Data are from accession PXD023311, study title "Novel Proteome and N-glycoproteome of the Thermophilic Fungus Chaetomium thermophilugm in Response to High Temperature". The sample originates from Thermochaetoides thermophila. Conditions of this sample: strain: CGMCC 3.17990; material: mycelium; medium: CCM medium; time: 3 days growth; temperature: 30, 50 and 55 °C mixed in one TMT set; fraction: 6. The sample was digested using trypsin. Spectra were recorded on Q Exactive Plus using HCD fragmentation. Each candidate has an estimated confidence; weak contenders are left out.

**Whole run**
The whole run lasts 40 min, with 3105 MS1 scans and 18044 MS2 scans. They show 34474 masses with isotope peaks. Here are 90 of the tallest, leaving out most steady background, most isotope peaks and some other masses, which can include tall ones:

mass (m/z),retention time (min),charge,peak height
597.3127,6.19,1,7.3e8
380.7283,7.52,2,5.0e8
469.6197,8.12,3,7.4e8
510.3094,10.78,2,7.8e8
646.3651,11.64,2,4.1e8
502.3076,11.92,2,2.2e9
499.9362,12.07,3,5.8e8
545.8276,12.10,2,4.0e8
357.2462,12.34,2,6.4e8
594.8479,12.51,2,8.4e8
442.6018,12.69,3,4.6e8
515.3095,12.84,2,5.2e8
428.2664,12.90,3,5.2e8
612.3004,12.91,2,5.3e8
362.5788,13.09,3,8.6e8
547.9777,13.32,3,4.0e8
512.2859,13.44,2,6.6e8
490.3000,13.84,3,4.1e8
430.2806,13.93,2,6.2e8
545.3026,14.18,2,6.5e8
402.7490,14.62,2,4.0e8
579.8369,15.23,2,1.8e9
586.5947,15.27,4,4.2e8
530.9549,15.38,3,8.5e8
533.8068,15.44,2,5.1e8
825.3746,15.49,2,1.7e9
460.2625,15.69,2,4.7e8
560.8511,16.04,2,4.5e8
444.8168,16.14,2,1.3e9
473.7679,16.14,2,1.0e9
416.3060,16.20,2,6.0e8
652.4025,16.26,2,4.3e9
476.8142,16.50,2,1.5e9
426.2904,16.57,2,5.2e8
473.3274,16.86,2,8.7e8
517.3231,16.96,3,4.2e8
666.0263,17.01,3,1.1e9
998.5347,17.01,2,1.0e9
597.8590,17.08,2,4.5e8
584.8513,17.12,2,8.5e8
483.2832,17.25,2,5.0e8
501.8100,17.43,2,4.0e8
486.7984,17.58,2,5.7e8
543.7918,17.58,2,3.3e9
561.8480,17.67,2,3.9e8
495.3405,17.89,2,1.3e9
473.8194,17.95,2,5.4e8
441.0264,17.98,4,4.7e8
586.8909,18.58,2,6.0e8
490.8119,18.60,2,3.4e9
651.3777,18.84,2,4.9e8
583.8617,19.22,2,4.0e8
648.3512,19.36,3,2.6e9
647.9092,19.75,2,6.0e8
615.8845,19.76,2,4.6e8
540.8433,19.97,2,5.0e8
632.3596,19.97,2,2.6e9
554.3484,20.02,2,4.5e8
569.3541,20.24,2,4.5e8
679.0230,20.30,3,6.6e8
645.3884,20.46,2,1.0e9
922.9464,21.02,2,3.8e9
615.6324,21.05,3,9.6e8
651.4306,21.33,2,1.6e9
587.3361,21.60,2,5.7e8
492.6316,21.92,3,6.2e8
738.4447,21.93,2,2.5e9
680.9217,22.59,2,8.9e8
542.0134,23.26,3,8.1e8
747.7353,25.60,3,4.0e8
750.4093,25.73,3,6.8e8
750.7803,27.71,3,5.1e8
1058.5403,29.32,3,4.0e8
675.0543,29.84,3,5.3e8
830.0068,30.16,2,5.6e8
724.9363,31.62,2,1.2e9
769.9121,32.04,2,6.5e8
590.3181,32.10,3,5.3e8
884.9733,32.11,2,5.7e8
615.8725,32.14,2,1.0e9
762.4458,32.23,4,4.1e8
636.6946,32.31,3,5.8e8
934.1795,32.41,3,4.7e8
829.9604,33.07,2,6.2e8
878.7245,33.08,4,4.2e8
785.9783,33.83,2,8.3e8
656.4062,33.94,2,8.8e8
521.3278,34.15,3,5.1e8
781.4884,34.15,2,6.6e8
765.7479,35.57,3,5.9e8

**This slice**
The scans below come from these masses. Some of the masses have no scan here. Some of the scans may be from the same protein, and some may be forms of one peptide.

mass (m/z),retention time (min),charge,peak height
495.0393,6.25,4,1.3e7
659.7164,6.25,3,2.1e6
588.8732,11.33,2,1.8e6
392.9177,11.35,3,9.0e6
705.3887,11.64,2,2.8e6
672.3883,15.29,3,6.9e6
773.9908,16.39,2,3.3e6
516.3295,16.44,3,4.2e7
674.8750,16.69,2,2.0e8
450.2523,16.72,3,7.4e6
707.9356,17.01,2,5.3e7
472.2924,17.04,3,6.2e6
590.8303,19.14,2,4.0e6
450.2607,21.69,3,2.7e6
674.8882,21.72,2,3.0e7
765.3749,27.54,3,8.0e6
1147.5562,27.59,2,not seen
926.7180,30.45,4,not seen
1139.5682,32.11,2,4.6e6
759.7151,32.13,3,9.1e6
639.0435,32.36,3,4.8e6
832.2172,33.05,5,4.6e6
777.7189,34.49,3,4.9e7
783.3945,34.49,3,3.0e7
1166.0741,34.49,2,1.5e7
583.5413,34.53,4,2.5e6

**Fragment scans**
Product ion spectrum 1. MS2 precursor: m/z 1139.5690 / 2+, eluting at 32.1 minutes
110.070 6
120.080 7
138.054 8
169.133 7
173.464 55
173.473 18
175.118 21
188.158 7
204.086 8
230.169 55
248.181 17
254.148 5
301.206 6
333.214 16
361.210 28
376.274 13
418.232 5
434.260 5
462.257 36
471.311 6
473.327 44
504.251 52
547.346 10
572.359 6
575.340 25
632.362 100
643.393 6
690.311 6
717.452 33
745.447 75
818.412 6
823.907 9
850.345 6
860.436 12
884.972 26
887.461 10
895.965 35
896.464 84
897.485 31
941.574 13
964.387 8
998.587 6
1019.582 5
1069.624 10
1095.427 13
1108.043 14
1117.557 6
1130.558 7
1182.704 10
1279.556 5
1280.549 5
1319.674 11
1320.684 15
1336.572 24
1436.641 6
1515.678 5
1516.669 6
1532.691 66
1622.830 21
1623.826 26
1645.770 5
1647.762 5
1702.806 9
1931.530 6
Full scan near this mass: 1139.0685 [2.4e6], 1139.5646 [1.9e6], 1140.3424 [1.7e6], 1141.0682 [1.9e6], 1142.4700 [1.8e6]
Identified fragments:
| m/z | ion |
|---|---|
| 175.118 | y1 |
| 504.251 | y5 |
| 690.311 | y7 |
| 850.345 | y8 |
| 964.387 | y9 |
| 1095.427 | y10 |
| 1279.556 | y12 |
| 1336.572 | y13 |
| 1532.691 | y15 |
| 1645.770 | y16 |
| 1702.806 | y17 |
| 361.210 | b1 |
| 462.257 | b2 |
| 575.340 | b3 |
| 632.362 | b4 |
| 745.447 | b5 |
| 941.574 | b7 |
| 998.587 | b8 |
| 1069.624 | b9 |
| 1182.704 | b10 |
| 333.214 | a1 |
| 434.260 | a2 |
| 547.346 | a3 |
| 717.452 | a5 |
| 1130.558 | precursor-NH3++ |
| 254.148 | internal-PVG |
| 230.169 | tag ion |
| 1280.549 | y12 M+1 |
Best candidate: (tmt)-MTLGLPVGAIMNC(cam)ADNSGAR at M+1 - confident
Source protein: 60S ribosomal protein l23-like protein (CTHT_0074440, G0SI44, Chaetomium thermophilum)

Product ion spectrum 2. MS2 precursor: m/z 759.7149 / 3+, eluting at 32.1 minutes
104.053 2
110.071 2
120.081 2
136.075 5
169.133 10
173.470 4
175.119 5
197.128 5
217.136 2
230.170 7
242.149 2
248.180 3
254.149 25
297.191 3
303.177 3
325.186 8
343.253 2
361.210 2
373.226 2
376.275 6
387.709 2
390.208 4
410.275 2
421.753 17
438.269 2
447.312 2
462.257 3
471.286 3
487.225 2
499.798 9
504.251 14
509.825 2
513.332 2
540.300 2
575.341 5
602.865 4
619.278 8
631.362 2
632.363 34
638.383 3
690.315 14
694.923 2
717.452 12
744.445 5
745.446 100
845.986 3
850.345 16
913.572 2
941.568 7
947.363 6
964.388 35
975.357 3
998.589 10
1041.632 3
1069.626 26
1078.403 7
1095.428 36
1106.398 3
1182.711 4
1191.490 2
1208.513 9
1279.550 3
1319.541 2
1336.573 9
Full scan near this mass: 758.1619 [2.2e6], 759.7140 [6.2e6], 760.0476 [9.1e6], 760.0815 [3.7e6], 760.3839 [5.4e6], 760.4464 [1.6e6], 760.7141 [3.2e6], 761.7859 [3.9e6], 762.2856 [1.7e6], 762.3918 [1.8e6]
Identified fragments:
| m/z | ion |
|---|---|
| 175.119 | y1 |
| 303.177 | y3 |
| 390.208 | y4 |
| 504.251 | y5 |
| 619.278 | y6 |
| 690.315 | y7 |
| 850.345 | y8 |
| 964.388 | y9 |
| 1095.428 | y10 |
| 1208.513 | y11 |
| 1279.550 | y12 |
| 1336.573 | y13 |
| 361.210 | b1 |
| 462.257 | b2 |
| 575.341 | b3 |
| 632.363 | b4 |
| 745.446 | b5 |
| 941.568 | b7 |
| 998.589 | b8 |
| 1069.626 | b9 |
| 1182.711 | b10 |
| 487.225 | y5-NH3 |
| 947.363 | y9-NH3 |
| 1078.403 | y10-NH3 |
| 1191.490 | y11-NH3 |
| 1319.541 | y13-NH3 |
| 717.452 | a5 |
| 913.572 | a7 |
| 1041.632 | a9 |
| 169.133 | internal-PV-CO |
| 197.128 | internal-PV |
| 242.149 | internal-GAI |
| 254.149 | internal-PVG |
| 325.186 | internal-PVGA |
| 438.269 | internal-PVGAI |
| 104.053 | M immonium |
| 230.170 | tag ion |
Best candidate: (tmt)-MTLGLPVGAIMNC(cam)ADNSGAR - confident
Source protein: 60S ribosomal protein l23-like protein (CTHT_0074440, G0SI44, Chaetomium thermophilum)

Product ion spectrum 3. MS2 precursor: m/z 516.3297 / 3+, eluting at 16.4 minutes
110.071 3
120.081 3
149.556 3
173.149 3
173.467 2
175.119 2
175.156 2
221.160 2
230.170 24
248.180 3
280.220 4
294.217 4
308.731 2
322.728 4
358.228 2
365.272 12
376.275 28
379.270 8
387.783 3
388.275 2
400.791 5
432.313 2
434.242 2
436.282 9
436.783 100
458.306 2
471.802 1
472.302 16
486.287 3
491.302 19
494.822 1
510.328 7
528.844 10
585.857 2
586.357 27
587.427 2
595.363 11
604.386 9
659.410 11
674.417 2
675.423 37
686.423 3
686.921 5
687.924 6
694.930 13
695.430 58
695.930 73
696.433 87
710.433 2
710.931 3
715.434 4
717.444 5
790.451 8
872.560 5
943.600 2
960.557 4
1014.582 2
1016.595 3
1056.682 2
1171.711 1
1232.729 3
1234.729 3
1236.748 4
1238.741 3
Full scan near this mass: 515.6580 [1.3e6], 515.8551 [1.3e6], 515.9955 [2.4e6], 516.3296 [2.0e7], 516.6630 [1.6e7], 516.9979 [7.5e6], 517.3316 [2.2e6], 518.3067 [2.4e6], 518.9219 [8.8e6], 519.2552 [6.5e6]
Identified fragments:
| m/z | ion |
|---|---|
| 376.275 | y1 |
| 491.302 | y2 |
| 604.386 | y3 |
| 675.423 | y4 |
| 790.451 | y5 |
| 960.557 | y7 |
| 587.427 | b1 |
| 294.217 | b1++ |
| 322.728 | b2++ |
| 379.270 | b3++ |
| 872.560 | b4 |
| 436.783 | b4++ |
| 943.600 | b5 |
| 472.302 | b5++ |
| 1056.682 | b6 |
| 528.844 | b6++ |
| 1171.711 | b7 |
| 586.357 | b7++ |
| 510.328 | precursor-H2O+++ |
| 230.170 | tag ion |
Best candidate: (tmt)-K(tmt)GLDAIDK(tmt) - confident
Source protein: Plasma membrane ATPase (CTHT_0008510, G0S027, Chaetomium thermophilum)

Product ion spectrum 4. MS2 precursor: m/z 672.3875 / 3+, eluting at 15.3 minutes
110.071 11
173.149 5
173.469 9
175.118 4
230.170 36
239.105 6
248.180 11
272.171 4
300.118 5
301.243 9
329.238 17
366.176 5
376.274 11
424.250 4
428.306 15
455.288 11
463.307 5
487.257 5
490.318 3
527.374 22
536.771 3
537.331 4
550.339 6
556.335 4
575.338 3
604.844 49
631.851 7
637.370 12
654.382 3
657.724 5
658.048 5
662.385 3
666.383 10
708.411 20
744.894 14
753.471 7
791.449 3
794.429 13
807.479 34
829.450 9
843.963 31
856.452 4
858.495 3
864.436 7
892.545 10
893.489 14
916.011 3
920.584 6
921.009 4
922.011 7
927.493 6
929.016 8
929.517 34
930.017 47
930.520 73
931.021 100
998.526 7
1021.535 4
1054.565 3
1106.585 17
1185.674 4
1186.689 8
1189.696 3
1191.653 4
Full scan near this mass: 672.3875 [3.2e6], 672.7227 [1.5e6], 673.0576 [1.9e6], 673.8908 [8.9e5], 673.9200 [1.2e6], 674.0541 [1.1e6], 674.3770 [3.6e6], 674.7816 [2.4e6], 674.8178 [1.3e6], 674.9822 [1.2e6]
Identified fragments:
| m/z | ion |
|---|---|
| 376.274 | y1 |
| 463.307 | y2 |
| 550.339 | y3 |
| 637.370 | y4 |
| 708.411 | y5 |
| 807.479 | y6 |
| 1106.585 | y9 |
| 631.851 | y10++ |
| 744.894 | y12++ |
| 794.429 | y13++ |
| 843.963 | y14++ |
| 329.238 | b1 |
| 428.306 | b2 |
| 527.374 | b3 |
| 753.471 | b5 |
| 455.288 | b6++ |
| 604.844 | b9++ |
| 654.382 | b10++ |
| 892.545 | b6-NH3 |
| 1191.653 | b9-NH3 |
| 301.243 | a1 |
| 666.383 | precursor-H2O+++ |
| 300.118 | internal-PSD |
| 230.170 | tag ion |
Best candidate: (tmt)-VVVPERPSDVASSSK(tmt) - confident
Source protein: Ubiquitin carboxyl-terminal hydrolase (CTHT_0056860, G0SCD8, Chaetomium thermophilum)

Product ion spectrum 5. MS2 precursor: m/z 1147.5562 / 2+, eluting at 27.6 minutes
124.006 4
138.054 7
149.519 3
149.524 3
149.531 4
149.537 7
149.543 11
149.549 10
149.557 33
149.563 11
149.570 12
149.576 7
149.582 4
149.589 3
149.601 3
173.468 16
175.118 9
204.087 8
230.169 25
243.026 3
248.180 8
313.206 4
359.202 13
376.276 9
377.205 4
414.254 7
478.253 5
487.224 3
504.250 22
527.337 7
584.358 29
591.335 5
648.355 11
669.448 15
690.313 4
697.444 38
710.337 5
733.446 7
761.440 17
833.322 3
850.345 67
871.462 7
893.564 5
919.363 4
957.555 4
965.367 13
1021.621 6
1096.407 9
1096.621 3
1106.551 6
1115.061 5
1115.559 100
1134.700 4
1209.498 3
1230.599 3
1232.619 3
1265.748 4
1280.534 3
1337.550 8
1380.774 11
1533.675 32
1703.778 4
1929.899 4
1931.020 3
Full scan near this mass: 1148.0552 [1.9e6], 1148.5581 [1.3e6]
Relative to scan 2, this peptide measures about 16.97 Da heavier. The peaks in common include scan 2's y1, y5, y7 and y8.
Identified fragments:
| m/z | ion |
|---|---|
| 175.118 | y1 |
| 504.250 | y5 |
| 690.313 | y7 |
| 850.345 | y8 |
| 965.367 | y9 |
| 1096.407 | y10 |
| 1209.498 | y11 |
| 1280.534 | y12 |
| 1337.550 | y13 |
| 1533.675 | y15 |
| 1703.778 | y17 |
| 377.205 | b1 |
| 478.253 | b2 |
| 591.335 | b3 |
| 648.355 | b4 |
| 761.440 | b5 |
| 957.555 | b7 |
| 487.224 | y5-NH3 |
| 833.322 | y8-NH3 |
| 414.254 | b2-CH4SO |
| 527.337 | b3-CH4SO |
| 584.358 | b4-CH4SO |
| 697.444 | b5-CH4SO |
| 893.564 | b7-CH4SO |
| 1021.621 | b9-CH4SO |
| 1134.700 | b10-CH4SO |
| 1265.748 | b11-CH4SO |
| 1380.774 | b12-CH4SO |
| 733.446 | a5 |
| 1115.559 | precursor-CH4SO++ |
| 230.169 | tag ion |
Best candidate: (tmt)-M(ox)TLGLPVGAIMN(deam)C(cam)ADNSGAR - confident
Source protein: 60S ribosomal protein l23-like protein (CTHT_0074440, G0SI44, Chaetomium thermophilum)

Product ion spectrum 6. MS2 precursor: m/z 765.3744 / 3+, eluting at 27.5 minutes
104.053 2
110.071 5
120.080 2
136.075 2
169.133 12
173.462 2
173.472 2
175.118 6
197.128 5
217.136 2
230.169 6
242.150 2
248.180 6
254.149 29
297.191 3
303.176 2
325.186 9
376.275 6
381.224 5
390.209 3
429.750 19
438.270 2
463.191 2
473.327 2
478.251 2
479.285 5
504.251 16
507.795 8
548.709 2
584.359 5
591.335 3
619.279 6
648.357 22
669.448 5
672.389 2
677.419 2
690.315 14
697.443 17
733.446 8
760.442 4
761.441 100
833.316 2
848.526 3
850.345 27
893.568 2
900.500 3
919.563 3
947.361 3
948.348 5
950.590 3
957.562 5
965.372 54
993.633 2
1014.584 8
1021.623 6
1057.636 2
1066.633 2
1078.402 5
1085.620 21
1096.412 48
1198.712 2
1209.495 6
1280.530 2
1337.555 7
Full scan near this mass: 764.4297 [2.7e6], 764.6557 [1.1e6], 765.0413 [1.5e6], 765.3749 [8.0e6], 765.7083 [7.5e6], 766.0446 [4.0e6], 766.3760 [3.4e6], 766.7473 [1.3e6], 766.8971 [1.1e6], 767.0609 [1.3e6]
Same neutral mass as scan 5, at another charge and at about the same time. Recurring here: scan 5's y5, y7, y8, y9, y10, y11, y12 and y13.
Identified fragments:
| m/z | ion |
|---|---|
| 175.118 | y1 |
| 303.176 | y3 |
| 390.209 | y4 |
| 504.251 | y5 |
| 619.279 | y6 |
| 690.315 | y7 |
| 850.345 | y8 |
| 965.372 | y9 |
| 1096.412 | y10 |
| 548.709 | y10++ |
| 1209.495 | y11 |
| 1280.530 | y12 |
| 1337.555 | y13 |
| 478.251 | b2 |
| 591.335 | b3 |
| 648.357 | b4 |
| 761.441 | b5 |
| 957.562 | b7 |
| 1014.584 | b8 |
| 1085.620 | b9 |
| 1198.712 | b10 |
| 833.316 | y8-NH3 |
| 947.361 | y9-H2O |
| 948.348 | y9-NH3 |
| 1078.402 | y10-H2O |
| 584.359 | b4-CH4SO |
| 697.443 | b5-CH4SO |
| 893.568 | b7-CH4SO |
| 950.590 | b8-CH4SO |
| 1021.623 | b9-CH4SO |
| 733.446 | a5 |
| 169.133 | internal-PV-CO |
| 197.128 | internal-PV |
| 242.150 | internal-GAI |
| 254.149 | internal-PVG |
| 325.186 | internal-PVGA |
| 438.270 | internal-PVGAI |
| 104.053 | M immonium |
| 230.169 | tag ion |
Best candidate: (tmt)-M(ox)TLGLPVGAIMN(deam)C(cam)ADNSGAR - confident
Source protein: 60S ribosomal protein l23-like protein (CTHT_0074440, G0SI44, Chaetomium thermophilum)

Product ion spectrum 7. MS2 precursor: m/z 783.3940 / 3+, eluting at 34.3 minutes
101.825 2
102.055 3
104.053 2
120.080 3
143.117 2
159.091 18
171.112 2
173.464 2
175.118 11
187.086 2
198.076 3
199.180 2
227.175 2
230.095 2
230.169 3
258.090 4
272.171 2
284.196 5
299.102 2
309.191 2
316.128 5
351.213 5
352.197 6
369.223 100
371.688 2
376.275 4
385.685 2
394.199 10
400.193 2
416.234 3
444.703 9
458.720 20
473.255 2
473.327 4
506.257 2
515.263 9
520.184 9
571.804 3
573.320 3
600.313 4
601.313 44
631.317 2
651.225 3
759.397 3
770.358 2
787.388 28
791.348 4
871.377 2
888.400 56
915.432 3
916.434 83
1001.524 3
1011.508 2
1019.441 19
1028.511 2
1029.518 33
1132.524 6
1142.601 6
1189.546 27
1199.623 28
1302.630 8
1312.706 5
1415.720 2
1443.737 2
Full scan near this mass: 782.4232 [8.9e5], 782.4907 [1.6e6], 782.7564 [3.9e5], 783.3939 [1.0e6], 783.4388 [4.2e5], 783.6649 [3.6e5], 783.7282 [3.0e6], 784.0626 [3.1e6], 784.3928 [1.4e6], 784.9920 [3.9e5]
Identified fragments:
| m/z | ion |
|---|---|
| 175.118 | y1 |
| 272.171 | y2 |
| 369.223 | y3 |
| 631.317 | y5 |
| 791.348 | y6 |
| 888.400 | y7 |
| 444.703 | y7++ |
| 416.234 | b2 |
| 473.255 | b3 |
| 601.313 | b4 |
| 787.388 | b5 |
| 916.434 | b6 |
| 1029.518 | b7 |
| 1142.601 | b8 |
| 1199.623 | b9 |
| 1312.706 | b10 |
| 351.213 | y3-H2O |
| 352.197 | y3-NH3 |
| 871.377 | y7-NH3 |
| 770.358 | b5-NH3 |
| 1011.508 | b7-H2O |
| 573.320 | a4 |
| 759.397 | a5 |
| 1001.524 | a7 |
| 143.117 | internal-LG-CO |
| 171.112 | internal-LG |
| 199.180 | internal-IL-CO |
| 227.175 | internal-IL |
| 230.095 | internal-PC(cam)-CO |
| 258.090 | internal-PC(cam) |
| 284.196 | internal-ILG |
| 316.128 | internal-WE |
| 520.184 | internal-PC(cam)FD |
| 102.055 | E immonium |
| 104.053 | M immonium |
| 120.080 | F immonium |
| 159.091 | W immonium |
| 230.169 | tag ion |
Best candidate: (tmt)-GEGQWEILGIM(ox)PC(cam)FDPPR at M+1 - probable
Source protein: Plasma membrane ATPase (CTHT_0008510, G0S027, Chaetomium thermophilum)

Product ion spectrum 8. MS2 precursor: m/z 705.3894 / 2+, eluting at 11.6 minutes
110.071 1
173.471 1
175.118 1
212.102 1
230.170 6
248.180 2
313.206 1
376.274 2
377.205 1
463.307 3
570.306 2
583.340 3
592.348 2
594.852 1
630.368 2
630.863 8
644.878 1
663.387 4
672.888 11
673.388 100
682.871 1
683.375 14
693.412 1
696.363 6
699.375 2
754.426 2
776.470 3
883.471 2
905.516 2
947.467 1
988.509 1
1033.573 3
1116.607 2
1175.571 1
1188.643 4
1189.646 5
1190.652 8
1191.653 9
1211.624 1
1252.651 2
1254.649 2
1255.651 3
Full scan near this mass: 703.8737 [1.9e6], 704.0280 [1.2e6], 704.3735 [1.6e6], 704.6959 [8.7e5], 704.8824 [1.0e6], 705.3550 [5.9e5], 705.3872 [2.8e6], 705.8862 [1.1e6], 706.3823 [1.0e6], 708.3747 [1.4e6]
Identified fragments:
| m/z | ion |
|---|---|
| 376.274 | y1 |
| 463.307 | y2 |
| 592.348 | y3 |
| 663.387 | y4 |
| 776.470 | y5 |
| 905.516 | y6 |
| 1033.573 | y7 |
| 377.205 | b1 |
| 947.467 | b6 |
| 570.306 | b3-CH4SO |
| 754.426 | b5-CH4SO |
| 883.471 | b6-CH4SO |
| 673.388 | precursor-CH4SO++ |
| 230.170 | tag ion |
Best candidate: (tmt)-M(ox)QEIAESK(tmt) - probable
Source protein: Ubiquitin carboxyl-terminal hydrolase (CTHT_0056860, G0SCD8, Chaetomium thermophilum)

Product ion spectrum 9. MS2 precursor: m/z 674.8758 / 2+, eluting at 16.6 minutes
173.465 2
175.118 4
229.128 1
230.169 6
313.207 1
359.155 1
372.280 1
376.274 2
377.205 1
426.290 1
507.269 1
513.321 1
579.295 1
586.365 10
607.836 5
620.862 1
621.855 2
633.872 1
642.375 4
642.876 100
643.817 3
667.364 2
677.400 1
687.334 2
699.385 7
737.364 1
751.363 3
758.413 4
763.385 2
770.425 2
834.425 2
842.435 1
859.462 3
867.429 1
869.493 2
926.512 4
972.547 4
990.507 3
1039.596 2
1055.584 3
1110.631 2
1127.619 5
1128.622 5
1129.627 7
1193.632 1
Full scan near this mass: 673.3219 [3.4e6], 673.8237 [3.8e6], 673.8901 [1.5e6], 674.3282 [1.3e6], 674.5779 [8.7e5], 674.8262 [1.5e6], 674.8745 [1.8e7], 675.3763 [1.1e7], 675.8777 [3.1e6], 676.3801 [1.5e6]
Identified fragments:
| m/z | ion |
|---|---|
| 175.118 | y1 |
| 586.365 | y6 |
| 758.413 | y8 |
| 859.462 | y9 |
| 972.547 | y10 |
| 377.205 | b1 |
| 763.385 | b5 |
| 834.425 | b6 |
| 990.507 | b8 |
| 229.128 | y2-NH3 |
| 842.435 | y9-NH3 |
| 426.290 | b2-CH4SO |
| 699.385 | b5-CH4SO |
| 770.425 | b6-CH4SO |
| 869.493 | b7-CH4SO |
| 926.512 | b8-CH4SO |
| 1039.596 | b9-CH4SO |
| 1110.631 | b10-CH4SO |
| 642.876 | precursor-CH4SO++ |
| 230.169 | tag ion |
Best candidate: (tmt)-M(ox)LTGDAVGIAR - confident
Source protein: Plasma membrane ATPase (CTHT_0008510, G0S027, Chaetomium thermophilum)

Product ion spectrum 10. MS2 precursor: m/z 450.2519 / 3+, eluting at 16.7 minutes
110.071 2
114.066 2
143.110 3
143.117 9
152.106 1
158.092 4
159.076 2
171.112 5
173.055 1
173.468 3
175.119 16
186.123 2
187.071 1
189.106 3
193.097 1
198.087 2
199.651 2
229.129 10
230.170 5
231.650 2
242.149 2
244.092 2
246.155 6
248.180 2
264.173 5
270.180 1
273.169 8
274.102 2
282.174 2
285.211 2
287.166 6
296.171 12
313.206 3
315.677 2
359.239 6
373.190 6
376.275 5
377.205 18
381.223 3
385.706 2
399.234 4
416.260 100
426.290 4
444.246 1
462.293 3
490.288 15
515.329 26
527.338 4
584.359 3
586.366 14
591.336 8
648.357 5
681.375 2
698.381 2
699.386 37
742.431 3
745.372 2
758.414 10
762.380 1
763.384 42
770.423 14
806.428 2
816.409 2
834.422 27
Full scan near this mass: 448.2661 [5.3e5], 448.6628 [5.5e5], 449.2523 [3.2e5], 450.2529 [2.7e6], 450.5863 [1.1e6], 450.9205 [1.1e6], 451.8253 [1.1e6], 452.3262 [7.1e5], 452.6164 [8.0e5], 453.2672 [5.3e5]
Same neutral mass as scan 9, in a different charge state and at about the same time. Recurring here: scan 9's b1, b5, b6, y1, y6 and y8.
Identified fragments:
| m/z | ion |
|---|---|
| 175.119 | y1 |
| 246.155 | y2 |
| 359.239 | y3 |
| 416.260 | y4 |
| 515.329 | y5 |
| 586.366 | y6 |
| 758.414 | y8 |
| 377.205 | b1 |
| 490.288 | b2 |
| 591.336 | b3 |
| 648.357 | b4 |
| 763.384 | b5 |
| 834.422 | b6 |
| 158.092 | y1-NH3 |
| 229.129 | y2-NH3 |
| 399.234 | y4-NH3 |
| 426.290 | b2-CH4SO |
| 527.338 | b3-CH4SO |
| 584.359 | b4-CH4SO |
| 699.386 | b5-CH4SO |
| 745.372 | b5-H2O |
| 770.423 | b6-CH4SO |
| 816.409 | b6-H2O |
| 462.293 | a2 |
| 806.428 | a6 |
| 444.246 | precursor-H2O+++ |
| 143.117 | internal-AV-CO |
| 159.076 | internal-TG |
| 171.112 | internal-AV |
| 173.055 | internal-GD |
| 187.071 | internal-DA |
| 242.149 | internal-GIA |
| 244.092 | internal-GDA |
| 270.180 | internal-VGI |
| 274.102 | internal-TGD |
| 230.170 | tag ion |
Best candidate: (tmt)-M(ox)LTGDAVGIAR - confident
Source protein: Plasma membrane ATPase (CTHT_0008510, G0S027, Chaetomium thermophilum)

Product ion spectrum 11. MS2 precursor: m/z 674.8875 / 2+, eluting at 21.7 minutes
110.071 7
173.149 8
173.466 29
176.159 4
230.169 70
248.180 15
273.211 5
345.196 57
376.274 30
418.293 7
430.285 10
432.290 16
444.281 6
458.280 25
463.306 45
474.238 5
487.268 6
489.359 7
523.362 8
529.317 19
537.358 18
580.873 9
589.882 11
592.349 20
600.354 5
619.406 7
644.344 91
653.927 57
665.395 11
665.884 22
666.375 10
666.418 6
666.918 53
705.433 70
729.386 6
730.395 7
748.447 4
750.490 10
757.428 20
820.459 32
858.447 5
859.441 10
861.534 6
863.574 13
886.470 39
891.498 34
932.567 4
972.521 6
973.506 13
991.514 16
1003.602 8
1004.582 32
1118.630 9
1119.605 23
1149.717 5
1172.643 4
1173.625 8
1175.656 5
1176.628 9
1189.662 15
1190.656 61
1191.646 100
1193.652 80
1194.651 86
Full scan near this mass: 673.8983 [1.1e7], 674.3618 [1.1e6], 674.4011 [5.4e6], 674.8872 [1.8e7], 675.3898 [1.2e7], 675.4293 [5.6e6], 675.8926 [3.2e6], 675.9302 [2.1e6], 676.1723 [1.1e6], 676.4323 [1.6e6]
Identified fragments:
| m/z | ion |
|---|---|
| 376.274 | y1 |
| 463.306 | y2 |
| 592.349 | y3 |
| 705.433 | y4 |
| 820.459 | y5 |
| 891.498 | y6 |
| 1004.582 | y7 |
| 345.196 | b1 |
| 458.280 | b2 |
| 529.317 | b3 |
| 644.344 | b4 |
| 757.428 | b5 |
| 886.470 | b6 |
| 973.506 | b7 |
| 430.285 | a2 |
| 665.884 | precursor-H2O++ |
| 666.375 | precursor-NH3++ |
| 230.169 | tag ion |
Best candidate: (tmt)-DLADLESK(tmt) - confident
Source protein: Nucleoporin NIC96 (NIC96, G0S024, Chaetomium thermophilum)

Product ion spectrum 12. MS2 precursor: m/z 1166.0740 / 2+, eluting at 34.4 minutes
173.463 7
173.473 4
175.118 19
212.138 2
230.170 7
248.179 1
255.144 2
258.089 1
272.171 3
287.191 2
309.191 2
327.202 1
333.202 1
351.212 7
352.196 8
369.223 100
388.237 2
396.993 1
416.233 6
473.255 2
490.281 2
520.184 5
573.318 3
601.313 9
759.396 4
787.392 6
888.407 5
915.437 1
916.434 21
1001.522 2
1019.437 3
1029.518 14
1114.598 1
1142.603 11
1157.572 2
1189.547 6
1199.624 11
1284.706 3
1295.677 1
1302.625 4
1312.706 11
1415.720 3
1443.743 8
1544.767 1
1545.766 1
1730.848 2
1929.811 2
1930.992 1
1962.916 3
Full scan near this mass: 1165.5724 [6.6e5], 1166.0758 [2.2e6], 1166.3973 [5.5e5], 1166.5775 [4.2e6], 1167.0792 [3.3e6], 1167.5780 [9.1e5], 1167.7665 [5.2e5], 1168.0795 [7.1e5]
Identified fragments:
| m/z | ion |
|---|---|
| 175.118 | y1 |
| 272.171 | y2 |
| 369.223 | y3 |
| 888.407 | y7 |
| 1019.437 | y8 |
| 1189.547 | y10 |
| 1302.625 | y11 |
| 1415.720 | y12 |
| 1544.767 | y13 |
| 1730.848 | y14 |
| 287.191 | b1 |
| 416.233 | b2 |
| 473.255 | b3 |
| 601.313 | b4 |
| 787.392 | b5 |
| 916.434 | b6 |
| 1029.518 | b7 |
| 1142.603 | b8 |
| 1199.624 | b9 |
| 1312.706 | b10 |
| 1443.743 | b11 |
| 1962.916 | b15 |
| 255.144 | y2-NH3 |
| 351.212 | y3-H2O |
| 352.196 | y3-NH3 |
| 1295.677 | b10-NH3 |
| 388.237 | a2 |
| 573.318 | a4 |
| 759.396 | a5 |
| 1001.522 | a7 |
| 1284.706 | a10 |
| 258.089 | internal-PC(cam) |
| 520.184 | internal-PC(cam)FD |
| 230.170 | tag ion |
| 1545.766 | y13 M+1 |
Best candidate: (tmt)-GEGQWEILGIMPC(cam)FDPPR - confident
Source protein: Plasma membrane ATPase (CTHT_0008510, G0S027, Chaetomium thermophilum)

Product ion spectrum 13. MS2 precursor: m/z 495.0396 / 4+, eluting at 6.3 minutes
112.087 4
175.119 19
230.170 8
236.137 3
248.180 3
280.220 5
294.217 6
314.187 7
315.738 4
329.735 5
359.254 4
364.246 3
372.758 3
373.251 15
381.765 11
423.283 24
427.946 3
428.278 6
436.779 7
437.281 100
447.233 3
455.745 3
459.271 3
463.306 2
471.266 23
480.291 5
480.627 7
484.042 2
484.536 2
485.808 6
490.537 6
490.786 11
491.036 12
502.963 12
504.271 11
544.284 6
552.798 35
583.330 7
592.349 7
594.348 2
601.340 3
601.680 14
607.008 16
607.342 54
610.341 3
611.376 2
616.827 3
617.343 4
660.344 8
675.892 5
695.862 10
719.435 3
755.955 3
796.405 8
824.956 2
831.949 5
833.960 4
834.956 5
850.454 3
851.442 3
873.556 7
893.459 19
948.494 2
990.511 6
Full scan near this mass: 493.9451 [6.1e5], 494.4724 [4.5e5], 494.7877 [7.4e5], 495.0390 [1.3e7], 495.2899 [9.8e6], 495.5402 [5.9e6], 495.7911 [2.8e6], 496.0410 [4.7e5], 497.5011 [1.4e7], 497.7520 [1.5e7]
Identified fragments:
| m/z | ion |
|---|---|
| 175.119 | y1 |
| 471.266 | y4 |
| 236.137 | y4++ |
| 314.187 | y5++ |
| 455.745 | y8++ |
| 504.271 | y9++ |
| 552.798 | y10++ |
| 616.827 | y11++ |
| 660.344 | y12++ |
| 695.862 | y13++ |
| 294.217 | b1++ |
| 329.735 | b2++ |
| 373.251 | b3++ |
| 873.556 | b4 |
| 437.281 | b4++ |
| 485.808 | b5++ |
| 611.376 | b8++ |
| 675.892 | b9++ |
| 502.963 | b10+++ |
| 601.680 | b13+++ |
| 610.341 | y5-NH3 |
| 796.405 | y7-NH3 |
| 893.459 | y8-NH3 |
| 447.233 | y8-NH3++ |
| 990.511 | y9-NH3 |
| 544.284 | y10-NH3++ |
| 364.246 | b3-H2O++ |
| 428.278 | b4-H2O++ |
| 490.537 | precursor-H2O++++ |
| 490.786 | precursor-NH3++++ |
| 112.087 | R-NH3 immonium |
| 230.170 | tag ion |
| 491.036 | precursor-NH3++++ M+1 |
Best candidate: (tmt)-K(tmt)ASQPPPGERPAQR - confident
Source protein: Nucleoporin NIC96 (NIC96, G0S024, Chaetomium thermophilum)

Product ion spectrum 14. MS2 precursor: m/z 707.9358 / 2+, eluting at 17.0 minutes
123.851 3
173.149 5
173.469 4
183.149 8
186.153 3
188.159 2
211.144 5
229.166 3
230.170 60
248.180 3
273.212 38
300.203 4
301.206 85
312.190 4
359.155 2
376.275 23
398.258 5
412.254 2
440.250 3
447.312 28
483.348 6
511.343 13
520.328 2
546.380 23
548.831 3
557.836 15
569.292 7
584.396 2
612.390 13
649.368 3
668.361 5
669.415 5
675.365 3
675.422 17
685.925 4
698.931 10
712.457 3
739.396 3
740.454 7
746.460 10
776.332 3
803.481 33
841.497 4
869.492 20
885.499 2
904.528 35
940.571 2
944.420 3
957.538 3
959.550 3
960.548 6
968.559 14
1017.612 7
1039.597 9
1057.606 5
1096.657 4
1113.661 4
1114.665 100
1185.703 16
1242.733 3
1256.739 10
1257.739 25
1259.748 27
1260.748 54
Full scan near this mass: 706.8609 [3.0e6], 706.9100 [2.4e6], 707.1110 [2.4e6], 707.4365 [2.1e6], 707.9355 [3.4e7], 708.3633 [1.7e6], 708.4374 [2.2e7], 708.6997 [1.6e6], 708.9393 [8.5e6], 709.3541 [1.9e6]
Identified fragments:
| m/z | ion |
|---|---|
| 376.275 | y1 |
| 447.312 | y2 |
| 546.380 | y3 |
| 675.422 | y4 |
| 746.460 | y5 |
| 803.481 | y6 |
| 904.528 | y7 |
| 1017.612 | y8 |
| 1114.665 | y9 |
| 557.836 | y9++ |
| 301.206 | b1 |
| 398.258 | b2 |
| 511.343 | b3 |
| 612.390 | b4 |
| 669.415 | b5 |
| 740.454 | b6 |
| 869.492 | b7 |
| 968.559 | b8 |
| 1039.597 | b9 |
| 1096.657 | y9-H2O |
| 548.831 | y9-H2O++ |
| 273.212 | a1 |
| 483.348 | a3 |
| 584.396 | a4 |
| 712.457 | a6 |
| 841.497 | a7 |
| 940.571 | a8 |
| 698.931 | precursor-H2O++ |
| 183.149 | internal-PL-CO |
| 211.144 | internal-PL |
| 312.190 | internal-PLT |
| 359.155 | internal-TGAE |
| 440.250 | internal-PLTGA |
| 569.292 | internal-PLTGAE |
| 230.170 | tag ion |
Best candidate: (tmt)-APLTGAEVAK(tmt) - confident
Source protein: L-lactate dehydrogenase (cytochrome) (CTHT_0032370, G0S561, Chaetomium thermophilum)

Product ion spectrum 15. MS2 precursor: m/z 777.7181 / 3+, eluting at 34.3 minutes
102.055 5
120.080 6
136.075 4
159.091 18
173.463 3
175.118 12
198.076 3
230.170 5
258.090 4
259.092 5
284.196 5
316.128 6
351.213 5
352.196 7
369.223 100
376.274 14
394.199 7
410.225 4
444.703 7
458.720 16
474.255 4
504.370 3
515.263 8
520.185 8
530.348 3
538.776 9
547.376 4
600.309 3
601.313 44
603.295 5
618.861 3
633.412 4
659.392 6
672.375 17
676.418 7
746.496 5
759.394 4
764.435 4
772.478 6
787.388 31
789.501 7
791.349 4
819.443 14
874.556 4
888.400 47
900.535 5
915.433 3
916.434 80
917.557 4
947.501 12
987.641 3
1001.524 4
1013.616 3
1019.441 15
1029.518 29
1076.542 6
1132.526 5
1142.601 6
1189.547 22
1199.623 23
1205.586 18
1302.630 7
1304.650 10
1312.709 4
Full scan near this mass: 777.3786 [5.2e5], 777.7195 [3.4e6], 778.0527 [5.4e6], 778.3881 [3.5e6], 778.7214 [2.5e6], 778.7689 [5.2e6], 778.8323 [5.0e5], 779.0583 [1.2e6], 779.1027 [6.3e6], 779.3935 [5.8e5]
The same neutral mass as scan 12, at another charge and at about the same time. Recurring here: scan 12's b9, b10, y1, y3, y7, y8, y10 and y11.
Identified fragments:
| m/z | ion |
|---|---|
| 175.118 | y1 |
| 369.223 | y3 |
| 791.349 | y6 |
| 888.400 | y7 |
| 444.703 | y7++ |
| 1019.441 | y8 |
| 1132.526 | y9 |
| 1189.547 | y10 |
| 1302.630 | y11 |
| 601.313 | b4 |
| 787.388 | b5 |
| 916.434 | b6 |
| 1029.518 | b7 |
| 1142.601 | b8 |
| 1199.623 | b9 |
| 1312.709 | b10 |
| 351.213 | y3-H2O |
| 352.196 | y3-NH3 |
| 759.394 | a5 |
| 1001.524 | a7 |
| 258.090 | internal-PC(cam) |
| 284.196 | internal-ILG |
| 316.128 | internal-WE |
| 520.185 | internal-PC(cam)FD |
| 102.055 | E immonium |
| 120.080 | F immonium |
| 159.091 | W immonium |
| 230.170 | tag ion |
Best candidate: (tmt)-GEGQWEILGIMPC(cam)FDPPR - confident
Source protein: Plasma membrane ATPase (CTHT_0008510, G0S027, Chaetomium thermophilum)

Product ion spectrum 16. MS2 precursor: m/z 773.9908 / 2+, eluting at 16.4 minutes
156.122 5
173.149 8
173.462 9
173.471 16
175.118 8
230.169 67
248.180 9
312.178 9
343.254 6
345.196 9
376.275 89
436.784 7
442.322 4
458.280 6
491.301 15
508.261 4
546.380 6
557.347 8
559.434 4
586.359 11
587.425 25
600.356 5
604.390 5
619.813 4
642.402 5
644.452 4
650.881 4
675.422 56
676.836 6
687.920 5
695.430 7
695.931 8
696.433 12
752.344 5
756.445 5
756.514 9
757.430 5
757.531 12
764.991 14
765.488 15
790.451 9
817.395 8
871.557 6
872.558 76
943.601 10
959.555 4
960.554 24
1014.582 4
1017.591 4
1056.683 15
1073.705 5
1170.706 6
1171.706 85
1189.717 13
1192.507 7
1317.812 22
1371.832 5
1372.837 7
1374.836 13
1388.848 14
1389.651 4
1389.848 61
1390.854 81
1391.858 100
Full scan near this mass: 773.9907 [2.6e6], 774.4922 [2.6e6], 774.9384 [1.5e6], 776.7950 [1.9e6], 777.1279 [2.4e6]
Same neutral mass as scan 3, at another charge and at about the same time. Recurring here: scan 3's b7, b7++, y1, y2, y3, y4, y5 and y7.
Identified fragments:
| m/z | ion |
|---|---|
| 376.275 | y1 |
| 491.301 | y2 |
| 604.390 | y3 |
| 675.422 | y4 |
| 790.451 | y5 |
| 960.554 | y7 |
| 587.425 | b1 |
| 644.452 | b2 |
| 757.531 | b3 |
| 872.558 | b4 |
| 436.784 | b4++ |
| 943.601 | b5 |
| 1056.683 | b6 |
| 1171.706 | b7 |
| 586.359 | b7++ |
| 559.434 | a1 |
| 764.991 | precursor-H2O++ |
| 230.169 | tag ion |
| 765.488 | precursor-H2O++ M+1 |
Best candidate: (tmt)-K(tmt)GLDAIDK(tmt) - confident
Source protein: Plasma membrane ATPase (CTHT_0008510, G0S027, Chaetomium thermophilum)

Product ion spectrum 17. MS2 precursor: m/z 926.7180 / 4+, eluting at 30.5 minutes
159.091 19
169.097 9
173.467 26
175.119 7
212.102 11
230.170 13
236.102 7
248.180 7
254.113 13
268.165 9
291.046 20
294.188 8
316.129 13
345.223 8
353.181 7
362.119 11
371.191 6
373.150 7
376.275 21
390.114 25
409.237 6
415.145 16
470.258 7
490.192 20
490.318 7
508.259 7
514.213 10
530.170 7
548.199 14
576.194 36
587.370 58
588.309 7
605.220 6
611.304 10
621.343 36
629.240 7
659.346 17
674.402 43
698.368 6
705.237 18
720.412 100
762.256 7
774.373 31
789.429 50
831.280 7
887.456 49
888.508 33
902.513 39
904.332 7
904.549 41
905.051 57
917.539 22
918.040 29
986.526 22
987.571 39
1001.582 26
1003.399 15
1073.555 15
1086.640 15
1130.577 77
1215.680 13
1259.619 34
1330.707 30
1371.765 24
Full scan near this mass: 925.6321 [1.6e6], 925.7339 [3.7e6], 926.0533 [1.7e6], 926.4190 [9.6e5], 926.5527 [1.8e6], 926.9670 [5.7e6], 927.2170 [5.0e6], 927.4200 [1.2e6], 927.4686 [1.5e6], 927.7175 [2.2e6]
Identified fragments:
| m/z | ion |
|---|---|
| 376.275 | y1 |
| 490.318 | y2 |
| 587.370 | y3 |
| 294.188 | y3++ |
| 674.402 | y4 |
| 789.429 | y5 |
| 902.513 | y6 |
| 1001.582 | y7 |
| 1371.765 | y11 |
| 508.259 | b2 |
| 621.343 | b3 |
| 720.412 | b4 |
| 888.508 | b6 |
| 987.571 | b7 |
| 1086.640 | b8 |
| 1215.680 | b9 |
| 1330.707 | b10 |
| 169.097 | internal-PA |
| 212.102 | internal-PN |
| 268.165 | internal-VPA |
| 371.191 | internal-VPSS |
| 415.145 | internal-DPDS |
| 470.258 | internal-PSSVV |
| 490.192 | internal-DPNY |
| 514.213 | internal-PDSDV |
| 611.304 | internal-PAVVED |
| 230.170 | tag ion |
Best candidate: (tmt)-DYIVPAVVEDPNYDPDSDVPSSVVIDSPNK(tmt) - confident
Source protein: Splicing factor U2AF subunit (CTHT_0003520, G0RZM8, Chaetomium thermophilum)

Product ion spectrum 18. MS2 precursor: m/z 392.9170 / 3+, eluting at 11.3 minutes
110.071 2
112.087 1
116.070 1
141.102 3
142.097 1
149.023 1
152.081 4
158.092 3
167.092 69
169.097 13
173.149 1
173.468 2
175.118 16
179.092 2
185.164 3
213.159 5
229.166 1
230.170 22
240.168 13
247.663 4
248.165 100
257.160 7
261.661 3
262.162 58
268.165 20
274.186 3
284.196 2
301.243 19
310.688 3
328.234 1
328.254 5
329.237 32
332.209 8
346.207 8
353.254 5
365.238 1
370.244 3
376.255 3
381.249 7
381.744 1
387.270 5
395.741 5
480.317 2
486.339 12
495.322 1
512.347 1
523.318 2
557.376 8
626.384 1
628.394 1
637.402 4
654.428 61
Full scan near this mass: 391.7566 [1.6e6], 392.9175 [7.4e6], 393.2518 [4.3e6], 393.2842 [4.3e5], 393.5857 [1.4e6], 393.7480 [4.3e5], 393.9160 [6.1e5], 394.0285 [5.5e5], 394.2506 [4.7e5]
Identified fragments:
| m/z | ion |
|---|---|
| 175.118 | y1 |
| 274.186 | y2 |
| 387.270 | y3 |
| 486.339 | y4 |
| 557.376 | y5 |
| 654.428 | y6 |
| 329.237 | b1 |
| 523.318 | b2 |
| 262.162 | b2++ |
| 310.688 | b3++ |
| 346.207 | b4++ |
| 395.741 | b5++ |
| 158.092 | y1-NH3 |
| 257.160 | y2-NH3 |
| 370.244 | y3-NH3 |
| 637.402 | y6-NH3 |
| 301.243 | a1 |
| 495.322 | a2 |
| 141.102 | internal-PA-CO |
| 169.097 | internal-PA |
| 185.164 | internal-VI-CO |
| 213.159 | internal-VI |
| 268.165 | internal-PAV |
| 284.196 | internal-AVI |
| 381.249 | internal-PAVI |
| 480.317 | internal-PAVIV |
| 110.071 | H immonium |
| 112.087 | R-NH3 immonium |
| 230.170 | tag ion |
Best candidate: (tmt)-VH(cam)PAVIVR - probable
Source protein: 60S ribosomal protein l23-like protein (CTHT_0074440, G0SI44, Chaetomium thermophilum)

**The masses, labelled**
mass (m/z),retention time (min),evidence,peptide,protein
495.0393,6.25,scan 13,(tmt)-K(tmt)ASQPPPGERPAQR,NIC96
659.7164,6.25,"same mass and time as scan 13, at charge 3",(tmt)-K(tmt)ASQPPPGERPAQR,NIC96
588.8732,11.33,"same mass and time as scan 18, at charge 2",(tmt)-VH(cam)PAVIVR,60S ribosomal protein l23-like protein (G0SI44)
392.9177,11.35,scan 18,(tmt)-VH(cam)PAVIVR,60S ribosomal protein l23-like protein (G0SI44)
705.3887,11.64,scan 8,(tmt)-M(ox)QEIAESK(tmt),Ubiquitin carboxyl-terminal hydrolase (G0SCD8)
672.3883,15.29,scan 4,(tmt)-VVVPERPSDVASSSK(tmt),Ubiquitin carboxyl-terminal hydrolase (G0SCD8)
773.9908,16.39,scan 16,(tmt)-K(tmt)GLDAIDK(tmt),Plasma membrane ATPase (G0S027)
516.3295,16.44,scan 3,(tmt)-K(tmt)GLDAIDK(tmt),Plasma membrane ATPase (G0S027)
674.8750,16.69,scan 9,(tmt)-M(ox)LTGDAVGIAR,Plasma membrane ATPase (G0S027)
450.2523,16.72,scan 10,(tmt)-M(ox)LTGDAVGIAR,Plasma membrane ATPase (G0S027)
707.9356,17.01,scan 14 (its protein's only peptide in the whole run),(tmt)-APLTGAEVAK(tmt),L-lactate dehydrogenase (cytochrome) (G0S561) (rests on one peptide)
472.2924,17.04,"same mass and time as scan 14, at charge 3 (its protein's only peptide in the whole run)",(tmt)-APLTGAEVAK(tmt),L-lactate dehydrogenase (cytochrome) (G0S561) (rests on one peptide)
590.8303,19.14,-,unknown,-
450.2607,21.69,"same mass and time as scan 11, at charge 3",(tmt)-DLADLESK(tmt),NIC96
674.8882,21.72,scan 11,(tmt)-DLADLESK(tmt),NIC96
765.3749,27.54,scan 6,(tmt)-M(ox)TLGLPVGAIMN(deam)C(cam)ADNSGAR,60S ribosomal protein l23-like protein (G0SI44)
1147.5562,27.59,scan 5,(tmt)-M(ox)TLGLPVGAIMN(deam)C(cam)ADNSGAR,60S ribosomal protein l23-like protein (G0SI44)
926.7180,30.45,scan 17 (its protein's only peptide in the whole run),(tmt)-DYIVPAVVEDPNYDPDSDVPSSVVIDSPNK(tmt),Splicing factor U2AF subunit (G0RZM8) (rests on one peptide)
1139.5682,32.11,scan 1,(tmt)-MTLGLPVGAIMNC(cam)ADNSGAR at M+1,60S ribosomal protein l23-like protein (G0SI44)
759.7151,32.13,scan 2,(tmt)-MTLGLPVGAIMNC(cam)ADNSGAR,60S ribosomal protein l23-like protein (G0SI44)
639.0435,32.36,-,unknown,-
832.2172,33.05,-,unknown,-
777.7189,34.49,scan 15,(tmt)-GEGQWEILGIMPC(cam)FDPPR,Plasma membrane ATPase (G0S027)
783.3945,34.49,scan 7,(tmt)-GEGQWEILGIM(ox)PC(cam)FDPPR at M+1,Plasma membrane ATPase (G0S027)
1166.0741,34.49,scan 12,(tmt)-GEGQWEILGIMPC(cam)FDPPR,Plasma membrane ATPase (G0S027)
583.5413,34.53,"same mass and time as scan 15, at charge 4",(tmt)-GEGQWEILGIMPC(cam)FDPPR,Plasma membrane ATPase (G0S027)

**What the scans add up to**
- Scans 1, 2, 5, 6 and 18: 2 peptides of 60S ribosomal protein l23-like protein (CTHT_0074440, G0SI44, Chaetomium thermophilum). These scans cover residues 15-34 and 75-82 of its 139 residues.
- Scans 3, 7, 9, 10, 12, 15 and 16: 3 peptides of Plasma membrane ATPase (CTHT_0008510, G0S027, Chaetomium thermophilum). These scans cover residues 414-421, 517-534 and 553-563 of its 917 residues.
- Scans 4 and 8: 2 peptides of Ubiquitin carboxyl-terminal hydrolase (CTHT_0056860, G0SCD8, Chaetomium thermophilum). These scans cover residues 250-257 and 744-758 of its 926 residues.
- Scans 11 and 13: 2 peptides of Nucleoporin NIC96 (NIC96, G0S024, Chaetomium thermophilum). These scans cover residues 333-346 and 424-431 of its 1112 residues.